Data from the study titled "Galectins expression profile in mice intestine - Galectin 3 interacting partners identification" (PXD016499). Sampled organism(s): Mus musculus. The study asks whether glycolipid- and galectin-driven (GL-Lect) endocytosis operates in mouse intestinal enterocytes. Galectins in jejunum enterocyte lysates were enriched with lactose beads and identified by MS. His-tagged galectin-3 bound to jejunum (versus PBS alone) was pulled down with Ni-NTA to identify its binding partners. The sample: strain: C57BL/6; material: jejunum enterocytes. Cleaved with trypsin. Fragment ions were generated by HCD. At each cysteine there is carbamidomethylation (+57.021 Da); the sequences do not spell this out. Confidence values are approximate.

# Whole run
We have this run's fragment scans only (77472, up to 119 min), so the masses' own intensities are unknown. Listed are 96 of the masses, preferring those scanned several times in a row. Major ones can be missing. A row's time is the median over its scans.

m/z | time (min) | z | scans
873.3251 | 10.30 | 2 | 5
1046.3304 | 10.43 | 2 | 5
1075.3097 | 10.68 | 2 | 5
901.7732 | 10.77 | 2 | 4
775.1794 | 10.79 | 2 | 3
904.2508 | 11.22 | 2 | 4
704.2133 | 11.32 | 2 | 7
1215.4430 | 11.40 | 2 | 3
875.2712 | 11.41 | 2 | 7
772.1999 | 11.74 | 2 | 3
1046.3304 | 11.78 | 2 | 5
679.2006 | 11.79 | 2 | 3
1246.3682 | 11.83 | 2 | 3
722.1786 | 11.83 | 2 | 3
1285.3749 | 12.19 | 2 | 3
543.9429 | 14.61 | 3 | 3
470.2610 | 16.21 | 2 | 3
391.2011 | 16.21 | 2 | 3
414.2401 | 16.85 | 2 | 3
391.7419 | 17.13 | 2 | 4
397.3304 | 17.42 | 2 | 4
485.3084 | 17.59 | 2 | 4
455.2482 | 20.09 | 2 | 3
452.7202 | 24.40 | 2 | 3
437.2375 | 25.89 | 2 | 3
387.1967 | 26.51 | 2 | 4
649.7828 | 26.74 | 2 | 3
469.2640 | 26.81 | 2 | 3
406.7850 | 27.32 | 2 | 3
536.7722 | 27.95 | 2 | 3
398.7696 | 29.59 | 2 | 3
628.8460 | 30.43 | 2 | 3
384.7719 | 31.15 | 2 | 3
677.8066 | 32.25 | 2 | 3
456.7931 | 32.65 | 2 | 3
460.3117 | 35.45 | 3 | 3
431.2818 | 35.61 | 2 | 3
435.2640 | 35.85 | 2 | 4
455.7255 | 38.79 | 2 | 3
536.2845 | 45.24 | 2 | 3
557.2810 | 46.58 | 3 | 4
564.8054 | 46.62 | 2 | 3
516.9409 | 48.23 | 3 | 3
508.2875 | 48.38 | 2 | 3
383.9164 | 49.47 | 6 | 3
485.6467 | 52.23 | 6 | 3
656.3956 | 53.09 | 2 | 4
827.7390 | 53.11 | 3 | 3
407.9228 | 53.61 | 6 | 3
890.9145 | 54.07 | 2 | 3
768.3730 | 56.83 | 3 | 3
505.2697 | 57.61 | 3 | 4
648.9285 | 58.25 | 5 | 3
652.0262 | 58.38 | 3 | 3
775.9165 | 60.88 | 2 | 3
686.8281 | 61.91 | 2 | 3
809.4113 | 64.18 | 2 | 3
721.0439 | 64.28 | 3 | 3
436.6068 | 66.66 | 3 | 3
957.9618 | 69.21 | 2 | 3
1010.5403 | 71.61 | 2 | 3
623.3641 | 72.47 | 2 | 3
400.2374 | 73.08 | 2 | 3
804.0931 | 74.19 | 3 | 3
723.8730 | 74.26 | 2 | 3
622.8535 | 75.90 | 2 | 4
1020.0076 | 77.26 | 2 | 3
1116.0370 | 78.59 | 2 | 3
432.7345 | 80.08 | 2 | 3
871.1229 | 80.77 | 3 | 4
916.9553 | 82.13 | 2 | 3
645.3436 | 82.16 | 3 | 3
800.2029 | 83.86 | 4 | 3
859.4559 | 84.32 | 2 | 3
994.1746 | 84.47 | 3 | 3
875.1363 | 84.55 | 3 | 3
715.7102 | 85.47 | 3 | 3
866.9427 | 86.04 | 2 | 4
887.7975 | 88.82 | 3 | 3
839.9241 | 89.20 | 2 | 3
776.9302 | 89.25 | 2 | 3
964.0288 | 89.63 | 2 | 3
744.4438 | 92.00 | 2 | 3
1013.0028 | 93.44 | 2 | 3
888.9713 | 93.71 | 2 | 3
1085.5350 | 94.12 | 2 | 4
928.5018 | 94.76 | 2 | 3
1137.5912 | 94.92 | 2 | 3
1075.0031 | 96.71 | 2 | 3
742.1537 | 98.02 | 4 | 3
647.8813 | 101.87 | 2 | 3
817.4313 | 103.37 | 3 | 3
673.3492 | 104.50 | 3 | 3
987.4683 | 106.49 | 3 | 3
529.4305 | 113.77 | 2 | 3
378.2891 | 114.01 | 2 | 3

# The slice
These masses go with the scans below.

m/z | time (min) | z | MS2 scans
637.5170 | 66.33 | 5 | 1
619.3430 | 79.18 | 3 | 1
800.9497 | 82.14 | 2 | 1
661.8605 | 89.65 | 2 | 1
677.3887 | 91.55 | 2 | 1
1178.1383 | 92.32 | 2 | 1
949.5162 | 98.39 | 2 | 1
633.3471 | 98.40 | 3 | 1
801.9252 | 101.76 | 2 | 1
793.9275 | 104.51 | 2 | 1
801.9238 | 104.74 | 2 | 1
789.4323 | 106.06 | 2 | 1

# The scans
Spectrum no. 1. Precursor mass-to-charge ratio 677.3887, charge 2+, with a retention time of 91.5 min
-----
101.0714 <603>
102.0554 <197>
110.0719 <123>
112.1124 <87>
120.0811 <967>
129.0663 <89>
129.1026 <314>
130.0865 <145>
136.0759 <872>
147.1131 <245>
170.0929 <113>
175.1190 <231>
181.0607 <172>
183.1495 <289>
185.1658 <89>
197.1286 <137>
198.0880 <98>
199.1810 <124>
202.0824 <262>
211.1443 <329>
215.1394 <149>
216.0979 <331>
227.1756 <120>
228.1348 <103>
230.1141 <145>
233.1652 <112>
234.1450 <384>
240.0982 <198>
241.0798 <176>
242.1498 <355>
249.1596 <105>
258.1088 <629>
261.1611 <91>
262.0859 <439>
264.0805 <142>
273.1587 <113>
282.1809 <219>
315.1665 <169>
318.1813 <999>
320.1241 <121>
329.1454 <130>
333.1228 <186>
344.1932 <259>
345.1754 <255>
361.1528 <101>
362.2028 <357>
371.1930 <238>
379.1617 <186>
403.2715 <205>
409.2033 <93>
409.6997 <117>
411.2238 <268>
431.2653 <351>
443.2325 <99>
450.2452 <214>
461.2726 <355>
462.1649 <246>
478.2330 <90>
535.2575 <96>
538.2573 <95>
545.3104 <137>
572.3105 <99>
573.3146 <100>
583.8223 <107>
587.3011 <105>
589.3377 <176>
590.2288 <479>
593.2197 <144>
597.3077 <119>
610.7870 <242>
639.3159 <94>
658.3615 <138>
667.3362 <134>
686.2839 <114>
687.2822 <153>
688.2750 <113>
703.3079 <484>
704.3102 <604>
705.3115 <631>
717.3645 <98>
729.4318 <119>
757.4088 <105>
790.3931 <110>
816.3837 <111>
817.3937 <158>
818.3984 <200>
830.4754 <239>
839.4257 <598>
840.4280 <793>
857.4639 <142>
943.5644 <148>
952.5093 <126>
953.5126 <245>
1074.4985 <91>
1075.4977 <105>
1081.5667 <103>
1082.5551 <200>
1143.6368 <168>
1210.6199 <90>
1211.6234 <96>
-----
Identified fragments:
m/z 211.1443: b2
m/z 183.1495: a2
m/z 411.2238: b4
m/z 830.4754: y8
m/z 175.1190: y1
m/z 282.1809: b3
m/z 102.0554: immonium E
m/z 1143.6368: y11
m/z 943.5644: y9
m/z 545.3104: y5
m/z 729.4318: y7
m/z 112.1124: a1
Candidate: [Delta:H(2)C(2)]-LAAELTALGALER, probability 35%

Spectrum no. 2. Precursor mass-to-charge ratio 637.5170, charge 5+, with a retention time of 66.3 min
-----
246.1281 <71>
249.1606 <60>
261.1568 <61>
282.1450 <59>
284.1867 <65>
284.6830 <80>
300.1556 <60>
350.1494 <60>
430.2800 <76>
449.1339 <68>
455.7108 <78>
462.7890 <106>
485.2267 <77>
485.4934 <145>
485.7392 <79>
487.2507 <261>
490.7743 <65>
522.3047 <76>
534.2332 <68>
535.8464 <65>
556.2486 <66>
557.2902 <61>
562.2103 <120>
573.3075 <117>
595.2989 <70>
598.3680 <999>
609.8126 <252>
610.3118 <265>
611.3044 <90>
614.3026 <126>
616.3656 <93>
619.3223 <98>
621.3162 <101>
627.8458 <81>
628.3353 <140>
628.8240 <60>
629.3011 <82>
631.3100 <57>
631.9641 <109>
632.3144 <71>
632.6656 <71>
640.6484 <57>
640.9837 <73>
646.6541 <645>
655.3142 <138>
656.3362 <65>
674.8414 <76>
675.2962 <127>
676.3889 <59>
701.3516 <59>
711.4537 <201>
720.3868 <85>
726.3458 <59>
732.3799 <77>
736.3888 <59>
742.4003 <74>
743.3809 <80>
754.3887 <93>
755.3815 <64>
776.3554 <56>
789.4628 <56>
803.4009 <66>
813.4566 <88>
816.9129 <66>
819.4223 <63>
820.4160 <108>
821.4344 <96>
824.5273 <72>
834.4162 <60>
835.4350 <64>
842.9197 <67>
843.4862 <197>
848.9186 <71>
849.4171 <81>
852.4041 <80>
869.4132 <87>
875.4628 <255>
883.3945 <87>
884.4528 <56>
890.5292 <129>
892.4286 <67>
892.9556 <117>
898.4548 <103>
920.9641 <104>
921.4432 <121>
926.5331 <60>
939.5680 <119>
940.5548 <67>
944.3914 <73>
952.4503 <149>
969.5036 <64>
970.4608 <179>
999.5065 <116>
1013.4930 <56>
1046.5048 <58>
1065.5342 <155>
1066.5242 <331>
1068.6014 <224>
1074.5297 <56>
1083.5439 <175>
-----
Identified fragments:
m/z 646.6541: y20³⁺
m/z 843.4862: y8
m/z 970.4608: b9
m/z 1083.5439: b10
m/z 1065.5342: b10-H2O
m/z 952.4503: b9-H2O
m/z 655.3142: b6
m/z 614.3026: y19³⁺
m/z 820.4160: y16²⁺
m/z 920.9641: y19²⁺
m/z 616.3656: y5
m/z 754.3887: b7
m/z 869.4132: b8
m/z 849.4171: y17²⁺+i
m/z 743.3809: y14²⁺
m/z 485.7392: b9²⁺
m/z 674.8414: y13²⁺
m/z 430.2800: y4
m/z 848.9186: y17²⁺
m/z 595.2989: y18³⁺
m/z 892.4286: y18²⁺
m/z 556.2486: b5
m/z 490.7743: y9²⁺
m/z 736.3888: b7-H2O
Candidate: GDVFHVVDTLYPGSGPGHGHSSHGGLWLAAR, probability 99%
Looks chimeric with: GM[Oxidation]EDLIPLVNR, charge 2, m/z 636.83; its peaks: b4 449.1339, y5 598.3680, y6 711.4537, y8 939.5680, y9 1068.6014

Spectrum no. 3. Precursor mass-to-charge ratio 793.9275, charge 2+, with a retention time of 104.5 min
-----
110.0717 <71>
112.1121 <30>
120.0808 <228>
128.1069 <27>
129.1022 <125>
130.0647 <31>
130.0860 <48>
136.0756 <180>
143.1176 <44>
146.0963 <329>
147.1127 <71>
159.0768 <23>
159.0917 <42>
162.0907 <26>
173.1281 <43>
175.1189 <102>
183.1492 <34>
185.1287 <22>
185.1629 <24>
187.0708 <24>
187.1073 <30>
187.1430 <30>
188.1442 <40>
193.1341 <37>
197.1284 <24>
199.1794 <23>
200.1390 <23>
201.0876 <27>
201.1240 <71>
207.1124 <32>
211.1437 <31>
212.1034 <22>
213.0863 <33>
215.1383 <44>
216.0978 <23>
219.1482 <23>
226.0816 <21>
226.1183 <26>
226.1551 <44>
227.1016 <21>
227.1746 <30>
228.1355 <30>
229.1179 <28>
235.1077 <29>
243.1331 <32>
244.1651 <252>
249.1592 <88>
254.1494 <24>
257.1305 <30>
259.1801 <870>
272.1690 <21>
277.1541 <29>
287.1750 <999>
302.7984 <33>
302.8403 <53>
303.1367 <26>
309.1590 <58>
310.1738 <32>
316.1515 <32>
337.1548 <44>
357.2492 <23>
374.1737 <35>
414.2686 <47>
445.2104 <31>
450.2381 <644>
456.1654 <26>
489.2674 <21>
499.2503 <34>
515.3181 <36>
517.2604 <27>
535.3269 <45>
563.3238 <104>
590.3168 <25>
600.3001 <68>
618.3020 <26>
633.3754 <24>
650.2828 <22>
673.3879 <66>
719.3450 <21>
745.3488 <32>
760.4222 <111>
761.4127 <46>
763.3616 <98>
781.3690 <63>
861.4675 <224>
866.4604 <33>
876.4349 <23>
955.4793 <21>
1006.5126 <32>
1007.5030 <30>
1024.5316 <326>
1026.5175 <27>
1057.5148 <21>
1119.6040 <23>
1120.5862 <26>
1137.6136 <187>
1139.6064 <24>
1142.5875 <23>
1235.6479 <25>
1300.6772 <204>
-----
Identified fragments:
m/z 287.1750: b2
m/z 259.1801: a2
m/z 450.2381: b3
m/z 1024.5316: y10
m/z 244.1651: y2
m/z 120.0808: immonium F
m/z 861.4675: y9
m/z 1300.6772: y12
m/z 1137.6136: y11
m/z 136.0756: immonium Y
m/z 129.1022: y1-H2O
m/z 760.4222: y8
m/z 563.3238: b4
m/z 249.1592: internal YI-CO
m/z 147.1127: y1
m/z 673.3879: y7
m/z 130.0860: y1-NH3
m/z 414.2686: y4
m/z 535.3269: a4
m/z 226.1551: y2-H2O
m/z 515.3181: y5
m/z 183.1492: internal LP-CO
m/z 1006.5126: y10-H2O
m/z 211.1437: internal LP
m/z 1007.5030: y10-NH3
m/z 112.1121: a1
m/z 277.1541: internal YI
m/z 1120.5862: y11-NH3
m/z 159.0768: internal GT
m/z 1119.6040: y11-H2O
m/z 357.2492: y3
Candidate: [Delta:H(2)C(2)]-LFYIYTSGTTGLPK, probability 85%

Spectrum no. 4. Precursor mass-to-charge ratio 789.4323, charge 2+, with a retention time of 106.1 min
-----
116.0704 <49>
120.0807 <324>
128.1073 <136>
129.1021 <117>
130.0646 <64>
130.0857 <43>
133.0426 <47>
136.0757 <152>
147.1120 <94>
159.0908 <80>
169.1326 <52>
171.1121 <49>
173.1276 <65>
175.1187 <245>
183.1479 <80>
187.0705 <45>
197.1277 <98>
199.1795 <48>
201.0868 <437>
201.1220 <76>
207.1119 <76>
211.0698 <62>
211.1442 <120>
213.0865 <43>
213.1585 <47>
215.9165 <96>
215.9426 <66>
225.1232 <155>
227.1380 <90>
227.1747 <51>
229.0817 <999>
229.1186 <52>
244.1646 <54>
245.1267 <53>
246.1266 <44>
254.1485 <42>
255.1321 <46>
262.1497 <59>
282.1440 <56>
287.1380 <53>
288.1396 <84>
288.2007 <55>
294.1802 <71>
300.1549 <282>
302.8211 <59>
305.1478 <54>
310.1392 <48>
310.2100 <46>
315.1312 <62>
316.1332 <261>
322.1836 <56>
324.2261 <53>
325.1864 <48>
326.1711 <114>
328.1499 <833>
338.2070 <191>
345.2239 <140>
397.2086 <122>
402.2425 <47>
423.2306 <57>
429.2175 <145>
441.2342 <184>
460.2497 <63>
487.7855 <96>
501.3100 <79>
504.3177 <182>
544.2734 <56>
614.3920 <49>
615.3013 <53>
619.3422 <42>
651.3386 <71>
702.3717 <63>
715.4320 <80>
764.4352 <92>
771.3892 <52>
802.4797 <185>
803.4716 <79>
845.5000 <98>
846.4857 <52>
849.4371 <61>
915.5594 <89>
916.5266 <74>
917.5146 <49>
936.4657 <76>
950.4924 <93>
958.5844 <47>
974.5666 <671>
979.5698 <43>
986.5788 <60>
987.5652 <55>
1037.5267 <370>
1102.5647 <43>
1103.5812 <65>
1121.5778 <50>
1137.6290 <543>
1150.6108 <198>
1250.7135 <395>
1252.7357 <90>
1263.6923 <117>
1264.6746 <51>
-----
Identified fragments:
m/z 229.0817: b2
m/z 328.1499: b3
m/z 974.5666: y8
m/z 1137.6290: y9
m/z 201.0868: a2
m/z 1250.7135: y10
m/z 120.0807: immonium F
m/z 300.1549: a3
m/z 175.1187: y1
m/z 441.2342: b4
m/z 136.0757: immonium Y
m/z 211.1442: internal PI
m/z 487.7855: y8²⁺
m/z 764.4352: y6
m/z 183.1479: internal PI-CO
m/z 201.1220: internal VE-CO
m/z 211.0698: b2-H2O
m/z 423.2306: y3
m/z 324.2261: internal PIL
m/z 229.1186: internal VE
m/z 227.1747: internal IL
m/z 171.1121: internal AV
m/z 199.1795: internal IL-CO
m/z 310.1392: b3-H2O
m/z 213.1585: internal VI
Candidate: [Acetyl]-DAVIYPILVEFTR, probability 70%

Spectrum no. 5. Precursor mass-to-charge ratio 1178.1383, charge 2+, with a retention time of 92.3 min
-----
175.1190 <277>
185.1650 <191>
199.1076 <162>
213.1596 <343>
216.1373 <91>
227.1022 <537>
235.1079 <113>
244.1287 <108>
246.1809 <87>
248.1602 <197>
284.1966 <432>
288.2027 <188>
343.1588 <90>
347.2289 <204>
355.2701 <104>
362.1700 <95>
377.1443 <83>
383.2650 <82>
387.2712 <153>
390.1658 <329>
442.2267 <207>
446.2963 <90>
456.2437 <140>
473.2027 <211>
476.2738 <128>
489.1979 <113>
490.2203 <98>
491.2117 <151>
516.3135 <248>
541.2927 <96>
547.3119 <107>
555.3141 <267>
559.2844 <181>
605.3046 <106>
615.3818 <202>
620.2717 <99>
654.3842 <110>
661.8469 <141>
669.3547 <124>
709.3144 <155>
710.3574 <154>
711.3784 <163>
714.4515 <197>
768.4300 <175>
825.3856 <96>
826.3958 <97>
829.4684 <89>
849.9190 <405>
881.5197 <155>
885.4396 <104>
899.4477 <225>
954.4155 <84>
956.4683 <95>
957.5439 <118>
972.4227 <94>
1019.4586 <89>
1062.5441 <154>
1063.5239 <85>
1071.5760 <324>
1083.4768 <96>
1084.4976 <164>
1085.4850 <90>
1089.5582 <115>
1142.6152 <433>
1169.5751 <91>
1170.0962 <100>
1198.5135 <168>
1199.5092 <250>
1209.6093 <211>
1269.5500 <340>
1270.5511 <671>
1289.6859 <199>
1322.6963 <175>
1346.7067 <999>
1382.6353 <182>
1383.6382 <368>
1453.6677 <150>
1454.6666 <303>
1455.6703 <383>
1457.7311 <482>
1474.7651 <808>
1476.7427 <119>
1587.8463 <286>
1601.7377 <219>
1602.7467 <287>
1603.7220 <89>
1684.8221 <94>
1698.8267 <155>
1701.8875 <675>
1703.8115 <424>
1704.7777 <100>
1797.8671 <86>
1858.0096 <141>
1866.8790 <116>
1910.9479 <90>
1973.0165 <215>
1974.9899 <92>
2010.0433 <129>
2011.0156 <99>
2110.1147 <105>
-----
Identified fragments:
m/z 1346.7067: y12
m/z 1474.7651: y13
m/z 1701.8875: y15
m/z 1457.7311: y13-NH3
m/z 1142.6152: y10
m/z 284.1966: b3
m/z 213.1596: b2
m/z 1071.5760: y9
m/z 1587.8463: y14
m/z 175.1190: y1
m/z 555.3141: b6
m/z 516.3135: y4
m/z 1973.0165: y18
m/z 442.2267: internal QDVV
m/z 615.3818: y5
m/z 1289.6859: y11
m/z 714.4515: y6
m/z 185.1650: a2
m/z 288.2027: y2
m/z 768.4300: b8
m/z 387.2712: y3
m/z 957.5439: y8
m/z 654.3842: b7
m/z 355.2701: a4
m/z 343.1588: internal QDV
m/z 383.2650: b4
Candidate: IVAVDGVNIQGFANQDVVEVLR, probability 99%
Looks chimeric with: DFPEYTFAIADEEDYATEVK, charge 2, m/z 1177.03; its peaks: y2 246.1809, y4 476.2738, b4 489.1979, y5 547.3119, y9 1083.4768, b9 1084.4976, y10 1198.5135, y11 1269.5500, y12 1382.6353, y13 1453.6677

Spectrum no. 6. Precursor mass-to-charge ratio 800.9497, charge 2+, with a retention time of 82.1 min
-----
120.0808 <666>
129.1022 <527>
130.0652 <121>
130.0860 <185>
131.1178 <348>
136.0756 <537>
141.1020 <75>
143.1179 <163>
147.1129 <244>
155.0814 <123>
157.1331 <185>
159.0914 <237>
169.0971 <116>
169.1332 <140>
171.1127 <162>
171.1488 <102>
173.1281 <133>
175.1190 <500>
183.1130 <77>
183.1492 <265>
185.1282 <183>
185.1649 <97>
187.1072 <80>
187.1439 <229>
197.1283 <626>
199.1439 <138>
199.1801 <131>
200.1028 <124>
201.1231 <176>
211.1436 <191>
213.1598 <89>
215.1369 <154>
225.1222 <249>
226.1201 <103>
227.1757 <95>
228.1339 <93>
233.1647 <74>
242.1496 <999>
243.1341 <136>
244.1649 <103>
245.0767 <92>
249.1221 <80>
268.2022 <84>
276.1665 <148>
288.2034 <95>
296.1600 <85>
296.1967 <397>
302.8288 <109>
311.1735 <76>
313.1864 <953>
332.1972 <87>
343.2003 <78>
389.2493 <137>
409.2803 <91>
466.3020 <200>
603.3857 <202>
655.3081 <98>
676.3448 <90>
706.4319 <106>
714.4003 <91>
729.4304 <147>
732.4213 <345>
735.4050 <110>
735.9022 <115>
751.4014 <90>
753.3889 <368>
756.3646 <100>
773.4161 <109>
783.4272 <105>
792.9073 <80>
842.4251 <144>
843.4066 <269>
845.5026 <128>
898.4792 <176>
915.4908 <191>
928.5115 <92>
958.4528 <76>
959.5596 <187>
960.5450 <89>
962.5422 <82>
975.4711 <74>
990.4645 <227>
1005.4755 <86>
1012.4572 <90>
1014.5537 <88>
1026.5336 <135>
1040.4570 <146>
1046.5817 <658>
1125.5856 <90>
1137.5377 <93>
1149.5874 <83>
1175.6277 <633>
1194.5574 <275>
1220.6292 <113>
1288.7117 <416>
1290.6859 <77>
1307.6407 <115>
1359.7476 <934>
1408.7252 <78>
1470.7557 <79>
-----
Identified fragments:
m/z 242.1496: b2
m/z 313.1864: b3
m/z 1359.7476: y12
m/z 1046.5817: y9
m/z 1175.6277: y10
m/z 175.1190: y1
m/z 1288.7117: y11
m/z 732.4213: y6
m/z 225.1222: b2-NH3
m/z 603.3857: y5
m/z 959.5596: y8
m/z 276.1665: y2
m/z 389.2493: y3
m/z 845.5026: y7
m/z 735.9022: y13-H2O²⁺+i
m/z 735.4050: y13-H2O²⁺
m/z 296.1600: b3-NH3
Candidate: IQALESNLETLLTR, probability 99%

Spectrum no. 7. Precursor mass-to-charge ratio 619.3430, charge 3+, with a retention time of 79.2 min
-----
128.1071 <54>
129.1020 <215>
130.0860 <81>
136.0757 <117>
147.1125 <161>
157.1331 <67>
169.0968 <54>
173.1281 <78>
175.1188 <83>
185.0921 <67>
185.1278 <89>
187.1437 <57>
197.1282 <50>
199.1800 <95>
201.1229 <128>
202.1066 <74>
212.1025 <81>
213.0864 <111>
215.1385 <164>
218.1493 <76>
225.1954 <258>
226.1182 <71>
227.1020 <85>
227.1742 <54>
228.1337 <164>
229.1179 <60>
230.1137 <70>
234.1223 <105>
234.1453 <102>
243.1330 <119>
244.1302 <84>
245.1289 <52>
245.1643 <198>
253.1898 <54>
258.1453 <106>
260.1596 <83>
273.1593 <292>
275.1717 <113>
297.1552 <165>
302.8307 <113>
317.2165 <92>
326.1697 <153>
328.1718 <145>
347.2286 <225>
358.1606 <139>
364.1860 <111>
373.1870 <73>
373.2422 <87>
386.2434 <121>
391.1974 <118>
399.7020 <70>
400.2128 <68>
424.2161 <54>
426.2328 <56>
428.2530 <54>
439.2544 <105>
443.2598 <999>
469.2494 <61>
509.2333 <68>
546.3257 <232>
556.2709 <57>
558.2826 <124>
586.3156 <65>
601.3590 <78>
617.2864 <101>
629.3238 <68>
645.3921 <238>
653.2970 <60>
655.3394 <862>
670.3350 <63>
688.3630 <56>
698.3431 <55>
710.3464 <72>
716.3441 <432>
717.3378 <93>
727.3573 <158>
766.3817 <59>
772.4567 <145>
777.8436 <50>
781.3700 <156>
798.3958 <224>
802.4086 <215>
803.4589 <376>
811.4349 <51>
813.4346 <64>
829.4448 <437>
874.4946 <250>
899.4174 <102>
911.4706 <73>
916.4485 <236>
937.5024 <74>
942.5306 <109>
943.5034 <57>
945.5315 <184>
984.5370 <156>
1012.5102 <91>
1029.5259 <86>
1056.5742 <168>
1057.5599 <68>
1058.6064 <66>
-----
Identified fragments:
m/z 803.4589: y8
m/z 874.4946: y9
m/z 645.3921: y6
m/z 546.3257: y5
m/z 798.3958: b8
m/z 129.1020: y1-H2O
m/z 945.5315: y10
m/z 215.1385: a2
m/z 147.1125: y1
m/z 727.3573: b7
m/z 781.3700: b8-NH3
m/z 358.1606: b3
m/z 201.1229: y2-NH3
m/z 243.1330: b2
m/z 258.1453: internal SAV
m/z 317.2165: y3
m/z 130.0860: y1-NH3
m/z 212.1025: internal AAS-H2O
m/z 218.1493: y2
m/z 911.4706: b9
m/z 230.1137: internal AAS
m/z 1058.6064: y11
m/z 428.2530: y4-NH3
Candidate: LEDIANAALAASAVTQVAK, probability 99%

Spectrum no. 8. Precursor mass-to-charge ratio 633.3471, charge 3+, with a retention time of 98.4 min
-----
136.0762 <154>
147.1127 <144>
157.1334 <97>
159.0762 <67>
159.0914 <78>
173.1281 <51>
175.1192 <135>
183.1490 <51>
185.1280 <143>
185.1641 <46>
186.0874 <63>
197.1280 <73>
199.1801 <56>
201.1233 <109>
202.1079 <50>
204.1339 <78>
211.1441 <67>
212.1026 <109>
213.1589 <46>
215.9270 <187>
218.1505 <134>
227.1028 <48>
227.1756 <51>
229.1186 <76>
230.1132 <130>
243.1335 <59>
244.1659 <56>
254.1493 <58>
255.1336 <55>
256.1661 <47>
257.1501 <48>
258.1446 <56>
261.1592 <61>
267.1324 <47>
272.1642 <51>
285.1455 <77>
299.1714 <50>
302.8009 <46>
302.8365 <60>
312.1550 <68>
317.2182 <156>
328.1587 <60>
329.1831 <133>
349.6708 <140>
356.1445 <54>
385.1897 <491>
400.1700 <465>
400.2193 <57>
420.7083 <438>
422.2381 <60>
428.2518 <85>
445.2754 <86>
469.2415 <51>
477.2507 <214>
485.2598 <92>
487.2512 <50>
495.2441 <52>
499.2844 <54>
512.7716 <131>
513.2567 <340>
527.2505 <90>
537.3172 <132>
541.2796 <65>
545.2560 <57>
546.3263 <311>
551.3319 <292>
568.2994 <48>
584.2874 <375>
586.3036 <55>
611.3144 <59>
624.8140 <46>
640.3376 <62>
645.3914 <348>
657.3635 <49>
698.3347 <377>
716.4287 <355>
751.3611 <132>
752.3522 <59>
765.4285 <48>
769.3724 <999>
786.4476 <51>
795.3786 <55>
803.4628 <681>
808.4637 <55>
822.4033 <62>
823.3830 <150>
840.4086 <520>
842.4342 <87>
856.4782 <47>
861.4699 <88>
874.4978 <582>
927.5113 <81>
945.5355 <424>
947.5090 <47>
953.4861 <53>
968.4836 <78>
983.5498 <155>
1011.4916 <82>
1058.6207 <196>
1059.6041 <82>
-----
Identified fragments:
m/z 769.3724: b7
m/z 803.4628: y8
m/z 874.4978: y9
m/z 840.4086: b8
m/z 400.1700: b3
m/z 945.5355: y10
m/z 698.3347: b6
m/z 584.2874: b5
m/z 716.4287: y7
m/z 645.3914: y6
m/z 513.2567: b4
m/z 546.3263: y5
m/z 1058.6207: y11
m/z 317.2182: y3
m/z 823.3830: b8-NH3
m/z 147.1127: y1
m/z 185.1280: internal IA
m/z 218.1505: y2
m/z 329.1831: internal VTQ
m/z 751.3611: b7-H2O
m/z 230.1132: internal TQ
m/z 212.1026: internal TQ-H2O
m/z 201.1233: y2-NH3
m/z 157.1334: internal IA-CO
m/z 485.2598: a4
m/z 445.2754: y4
m/z 428.2518: y4-NH3
m/z 285.1455: b2
m/z 229.1186: internal DI
m/z 159.0762: internal AS
m/z 186.0874: internal AN
m/z 822.4033: b8-H2O
m/z 328.1587: internal ANAA
m/z 752.3522: b7-NH3
m/z 400.2193: internal AVTQ
m/z 258.1446: internal SAV
m/z 953.4861: b9
m/z 495.2441: b4-H2O
m/z 299.1714: internal IAN
m/z 257.1501: a2
m/z 267.1324: b2-H2O
m/z 256.1661: internal AAL
Candidate: [Acetyl]-LEDIANAALAASAVTQVAK, probability 45%

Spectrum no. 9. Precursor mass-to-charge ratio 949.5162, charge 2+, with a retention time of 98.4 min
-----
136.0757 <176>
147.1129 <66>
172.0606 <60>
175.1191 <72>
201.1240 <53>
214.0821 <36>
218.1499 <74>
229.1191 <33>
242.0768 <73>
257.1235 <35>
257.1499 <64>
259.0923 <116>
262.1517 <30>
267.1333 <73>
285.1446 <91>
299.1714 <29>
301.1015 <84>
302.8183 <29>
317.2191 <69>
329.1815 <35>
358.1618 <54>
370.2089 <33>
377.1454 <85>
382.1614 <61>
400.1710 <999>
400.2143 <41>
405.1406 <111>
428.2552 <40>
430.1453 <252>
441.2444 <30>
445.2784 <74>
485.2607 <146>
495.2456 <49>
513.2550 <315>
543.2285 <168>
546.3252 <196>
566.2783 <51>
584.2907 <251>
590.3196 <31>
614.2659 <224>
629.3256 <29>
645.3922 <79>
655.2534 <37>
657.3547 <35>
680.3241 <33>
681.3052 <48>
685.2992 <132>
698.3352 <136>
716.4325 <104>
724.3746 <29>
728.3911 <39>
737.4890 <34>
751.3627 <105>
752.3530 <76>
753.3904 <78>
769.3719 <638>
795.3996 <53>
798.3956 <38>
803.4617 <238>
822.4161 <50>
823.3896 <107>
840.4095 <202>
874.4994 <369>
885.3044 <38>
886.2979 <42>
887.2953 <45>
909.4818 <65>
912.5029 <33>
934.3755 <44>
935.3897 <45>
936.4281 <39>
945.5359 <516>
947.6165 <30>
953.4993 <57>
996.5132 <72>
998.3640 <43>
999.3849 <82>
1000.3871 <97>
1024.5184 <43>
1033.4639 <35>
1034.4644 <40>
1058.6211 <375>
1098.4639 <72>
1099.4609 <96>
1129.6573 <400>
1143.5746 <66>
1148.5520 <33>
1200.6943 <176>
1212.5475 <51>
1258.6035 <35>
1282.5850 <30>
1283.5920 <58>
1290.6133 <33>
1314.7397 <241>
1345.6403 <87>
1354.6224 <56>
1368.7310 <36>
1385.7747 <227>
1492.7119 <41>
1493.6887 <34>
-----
Against scan 7, this peptide measures about 42.01 Da heavier. The peaks in common include that scan's y2, y3, y5, y6, y8, y9, y10 and y11. Moved by the same mass: scan 7's b2 to 285.1446, b3 to 400.1710, b7 to 769.3719, b8 to 840.4095, b9 to 953.4993.
Identified fragments:
m/z 400.1710: b3
m/z 769.3719: b7
m/z 945.5359: y10
m/z 1129.6573: y12
m/z 1058.6211: y11
m/z 874.4994: y9
m/z 513.2550: b4
m/z 584.2907: b5
m/z 1314.7397: y14
m/z 803.4617: y8
m/z 1385.7747: y15
m/z 840.4095: b8
m/z 546.3252: y5
m/z 1200.6943: y13
m/z 485.2607: a4
m/z 698.3352: b6
m/z 823.3896: b8-NH3
m/z 751.3627: b7-H2O
m/z 716.4325: y7
m/z 285.1446: b2
m/z 645.3922: y6
m/z 752.3530: b7-NH3
m/z 445.2784: y4
m/z 218.1499: y2
m/z 267.1333: b2-H2O
m/z 317.2191: y3
m/z 147.1129: y1
m/z 257.1499: a2
m/z 382.1614: b3-H2O
m/z 953.4993: b9
m/z 358.1618: internal EDI
m/z 201.1240: y2-NH3
m/z 566.2783: b5-H2O
m/z 495.2456: b4-H2O
m/z 681.3052: b6-NH3
m/z 428.2552: y4-NH3
m/z 257.1235: internal ANA
m/z 329.1815: internal VTQ
m/z 370.2089: internal IANA
m/z 680.3241: b6-H2O
m/z 229.1191: internal DI
m/z 299.1714: internal IAN
Candidate: [Acetyl]-LEDIANAALAASAVTQVAK, probability 70%

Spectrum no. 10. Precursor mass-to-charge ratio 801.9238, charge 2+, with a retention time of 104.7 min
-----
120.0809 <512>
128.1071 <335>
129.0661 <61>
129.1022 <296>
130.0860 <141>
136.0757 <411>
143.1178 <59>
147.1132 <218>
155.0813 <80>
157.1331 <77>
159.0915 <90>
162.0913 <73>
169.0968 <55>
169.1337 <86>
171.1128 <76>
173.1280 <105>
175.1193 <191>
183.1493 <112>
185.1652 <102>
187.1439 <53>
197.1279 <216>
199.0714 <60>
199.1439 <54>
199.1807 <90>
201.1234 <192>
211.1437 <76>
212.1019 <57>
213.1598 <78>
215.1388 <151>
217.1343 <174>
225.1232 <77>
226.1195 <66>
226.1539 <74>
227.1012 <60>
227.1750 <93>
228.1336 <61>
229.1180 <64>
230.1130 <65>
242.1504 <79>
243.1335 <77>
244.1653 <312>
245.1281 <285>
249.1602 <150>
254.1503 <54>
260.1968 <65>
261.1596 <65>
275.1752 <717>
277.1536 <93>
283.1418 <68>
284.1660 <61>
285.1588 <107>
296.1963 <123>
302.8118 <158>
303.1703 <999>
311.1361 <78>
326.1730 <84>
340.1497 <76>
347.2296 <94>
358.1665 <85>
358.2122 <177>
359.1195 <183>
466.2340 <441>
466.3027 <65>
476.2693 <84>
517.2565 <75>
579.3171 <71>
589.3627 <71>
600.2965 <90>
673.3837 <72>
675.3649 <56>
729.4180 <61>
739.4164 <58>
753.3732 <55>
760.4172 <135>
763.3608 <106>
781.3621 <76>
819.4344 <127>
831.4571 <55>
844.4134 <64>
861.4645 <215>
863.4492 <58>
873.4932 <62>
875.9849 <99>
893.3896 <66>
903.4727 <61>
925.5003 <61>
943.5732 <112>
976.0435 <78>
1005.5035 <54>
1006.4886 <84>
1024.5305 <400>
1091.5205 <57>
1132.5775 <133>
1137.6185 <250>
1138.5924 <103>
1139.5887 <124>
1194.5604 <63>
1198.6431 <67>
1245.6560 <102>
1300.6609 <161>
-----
Compared with scan 3, this peptide measures about 15.99 Da heavier. Recurring here: scan 3's y1, y2, y7, y8, y9, y10, y11 and y12. Shifted by that mass: that scan's b2 to 303.1703, b3 to 466.2340, b4 to 579.3171.
Identified fragments:
m/z 303.1703: b2
m/z 275.1752: a2
m/z 120.0809: immonium F
m/z 466.2340: b3
m/z 136.0757: immonium Y
m/z 1024.5305: y10
m/z 128.1071: a1
m/z 244.1653: y2
m/z 129.1022: y1-H2O
m/z 1137.6185: y11
m/z 147.1132: y1
m/z 861.4645: y9
m/z 1300.6609: y12
m/z 249.1602: internal YI-CO
m/z 130.0860: y1-NH3
m/z 760.4172: y8
m/z 183.1493: internal LP-CO
m/z 285.1588: b2-H2O
m/z 277.1536: internal YI
m/z 311.1361: internal FY
m/z 211.1437: internal LP
m/z 171.1128: internal GL
m/z 226.1539: y2-H2O
m/z 673.3837: y7
m/z 579.3171: b4
m/z 283.1418: internal FY-CO
m/z 143.1178: internal GL-CO
Candidate: [Acetyl]-LFYIYTSGTTGLPK, probability 80%

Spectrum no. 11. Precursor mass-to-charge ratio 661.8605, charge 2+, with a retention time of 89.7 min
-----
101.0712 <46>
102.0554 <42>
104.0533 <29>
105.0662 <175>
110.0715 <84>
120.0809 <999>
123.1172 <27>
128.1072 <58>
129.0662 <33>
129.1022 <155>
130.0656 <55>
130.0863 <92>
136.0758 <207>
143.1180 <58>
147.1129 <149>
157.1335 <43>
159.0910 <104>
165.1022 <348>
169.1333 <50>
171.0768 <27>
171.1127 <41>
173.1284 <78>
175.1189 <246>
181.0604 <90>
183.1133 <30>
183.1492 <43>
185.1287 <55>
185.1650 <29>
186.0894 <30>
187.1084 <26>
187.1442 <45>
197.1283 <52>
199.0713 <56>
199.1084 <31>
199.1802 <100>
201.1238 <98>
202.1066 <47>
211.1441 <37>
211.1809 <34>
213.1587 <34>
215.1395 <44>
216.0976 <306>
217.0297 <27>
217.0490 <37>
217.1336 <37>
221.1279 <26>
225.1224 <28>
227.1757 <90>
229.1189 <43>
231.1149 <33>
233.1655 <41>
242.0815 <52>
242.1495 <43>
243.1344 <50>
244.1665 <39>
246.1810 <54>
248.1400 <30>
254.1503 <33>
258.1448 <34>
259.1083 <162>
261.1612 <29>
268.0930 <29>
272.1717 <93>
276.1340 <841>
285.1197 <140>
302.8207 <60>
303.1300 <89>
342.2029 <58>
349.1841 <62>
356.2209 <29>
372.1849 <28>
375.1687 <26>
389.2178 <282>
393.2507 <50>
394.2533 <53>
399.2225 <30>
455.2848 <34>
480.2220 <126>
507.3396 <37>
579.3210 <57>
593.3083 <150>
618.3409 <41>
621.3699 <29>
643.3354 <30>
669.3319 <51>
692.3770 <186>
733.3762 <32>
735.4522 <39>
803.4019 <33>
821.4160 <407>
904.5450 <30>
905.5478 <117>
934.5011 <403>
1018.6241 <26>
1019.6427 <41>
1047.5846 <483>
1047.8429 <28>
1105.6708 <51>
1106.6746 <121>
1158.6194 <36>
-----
Identified fragments:
m/z 120.0809: immonium F
m/z 276.1340: b2
m/z 1047.5846: y9
m/z 821.4160: y7
m/z 934.5011: y8
m/z 389.2178: b3
m/z 175.1189: y1
m/z 692.3770: y6
m/z 259.1083: b2-NH3
m/z 593.3083: y5
m/z 480.2220: y4
m/z 199.1802: internal LI-CO
m/z 201.1238: internal EV-CO
m/z 227.1757: internal LI
m/z 349.1841: y3
m/z 342.2029: internal IEV
m/z 579.3210: y10-H2O²⁺
m/z 243.1344: internal IE
m/z 101.0712: immonium Q
m/z 215.1395: internal IE-CO
m/z 229.1189: internal EV
m/z 242.1495: internal QL
m/z 102.0554: immonium E
m/z 1158.6194: y10-NH3
m/z 455.2848: internal LIEV
m/z 213.1587: internal VL
m/z 803.4019: y7-H2O
m/z 248.1400: a2
m/z 104.0533: immonium M
m/z 185.1650: internal VL-CO
m/z 225.1224: internal IE-H2O
Candidate: FQLIEVLMSSR, probability 99%

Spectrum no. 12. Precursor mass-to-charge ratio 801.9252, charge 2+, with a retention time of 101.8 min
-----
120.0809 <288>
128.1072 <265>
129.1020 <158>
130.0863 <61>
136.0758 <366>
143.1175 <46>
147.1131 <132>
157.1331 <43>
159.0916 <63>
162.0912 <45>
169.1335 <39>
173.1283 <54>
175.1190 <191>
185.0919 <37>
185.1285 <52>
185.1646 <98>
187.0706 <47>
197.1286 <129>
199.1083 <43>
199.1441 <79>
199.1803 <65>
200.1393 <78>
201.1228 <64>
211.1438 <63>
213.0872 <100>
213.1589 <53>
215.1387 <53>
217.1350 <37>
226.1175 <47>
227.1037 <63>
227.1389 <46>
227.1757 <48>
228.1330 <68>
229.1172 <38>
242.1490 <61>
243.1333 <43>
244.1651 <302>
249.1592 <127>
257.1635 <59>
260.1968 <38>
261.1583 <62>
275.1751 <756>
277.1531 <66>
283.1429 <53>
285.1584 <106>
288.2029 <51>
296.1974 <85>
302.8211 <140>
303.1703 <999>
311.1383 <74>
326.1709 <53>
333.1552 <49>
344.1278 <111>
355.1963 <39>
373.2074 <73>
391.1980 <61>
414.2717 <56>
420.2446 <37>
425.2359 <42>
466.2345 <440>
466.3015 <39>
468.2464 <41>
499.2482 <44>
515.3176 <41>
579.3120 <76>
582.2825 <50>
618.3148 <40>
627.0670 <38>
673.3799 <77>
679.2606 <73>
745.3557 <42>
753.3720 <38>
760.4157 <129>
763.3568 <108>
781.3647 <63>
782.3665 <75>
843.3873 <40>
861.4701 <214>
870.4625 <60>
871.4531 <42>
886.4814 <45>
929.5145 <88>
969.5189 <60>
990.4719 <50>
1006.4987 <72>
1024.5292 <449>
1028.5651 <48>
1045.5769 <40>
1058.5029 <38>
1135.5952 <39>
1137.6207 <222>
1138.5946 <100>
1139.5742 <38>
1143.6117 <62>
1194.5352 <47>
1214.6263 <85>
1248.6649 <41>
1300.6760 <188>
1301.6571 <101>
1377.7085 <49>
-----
Relative to scan 3, the neutral mass is about 16.00 Da heavier. The peaks in common include that scan's y4, y5, y7, y8, y9, y10, y11 and y12. Shifted by that mass: scan 3's b2 to 303.1703, b3 to 466.2345, b4 to 579.3120.
Identified fragments:
m/z 303.1703: b2
m/z 275.1751: a2
m/z 1024.5292: y10
m/z 466.2345: b3
m/z 136.0758: immonium Y
m/z 244.1651: y2
m/z 120.0809: immonium F
m/z 128.1072: a1
m/z 1137.6207: y11
m/z 861.4701: y9
m/z 1300.6760: y12
m/z 129.1020: y1-H2O
m/z 147.1131: y1
m/z 760.4157: y8
m/z 249.1592: internal YI-CO
m/z 285.1584: b2-H2O
m/z 673.3799: y7
m/z 579.3120: b4
m/z 311.1383: internal FY
m/z 373.2074: internal TTGL
m/z 277.1531: internal YI
m/z 211.1438: internal LP
m/z 130.0863: y1-NH3
m/z 414.2717: y4
m/z 283.1429: internal FY-CO
m/z 227.1389: y2-NH3
m/z 515.3176: y5
Candidate: [Acetyl]-LFYIYTSGTTGLPK, probability 80%

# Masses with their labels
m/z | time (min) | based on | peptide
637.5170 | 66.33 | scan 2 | GDVFHVVDTLYPGSGPGHGHSSHGGLWLAAR
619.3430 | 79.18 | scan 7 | LEDIANAALAASAVTQVAK
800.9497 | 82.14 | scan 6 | IQALESNLETLLTR
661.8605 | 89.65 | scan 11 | FQLIEVLMSSR
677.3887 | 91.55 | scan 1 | [Delta:H(2)C(2)]-LAAELTALGALER (only a guess)
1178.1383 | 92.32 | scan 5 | IVAVDGVNIQGFANQDVVEVLR
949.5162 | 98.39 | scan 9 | [Acetyl]-LEDIANAALAASAVTQVAK (uncertain)
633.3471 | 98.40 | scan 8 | [Acetyl]-LEDIANAALAASAVTQVAK (only a guess)
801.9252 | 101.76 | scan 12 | [Acetyl]-LFYIYTSGTTGLPK (uncertain)
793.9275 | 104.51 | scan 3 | [Delta:H(2)C(2)]-LFYIYTSGTTGLPK
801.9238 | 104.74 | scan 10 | [Acetyl]-LFYIYTSGTTGLPK (uncertain)
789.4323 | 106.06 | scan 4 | [Acetyl]-DAVIYPILVEFTR (uncertain)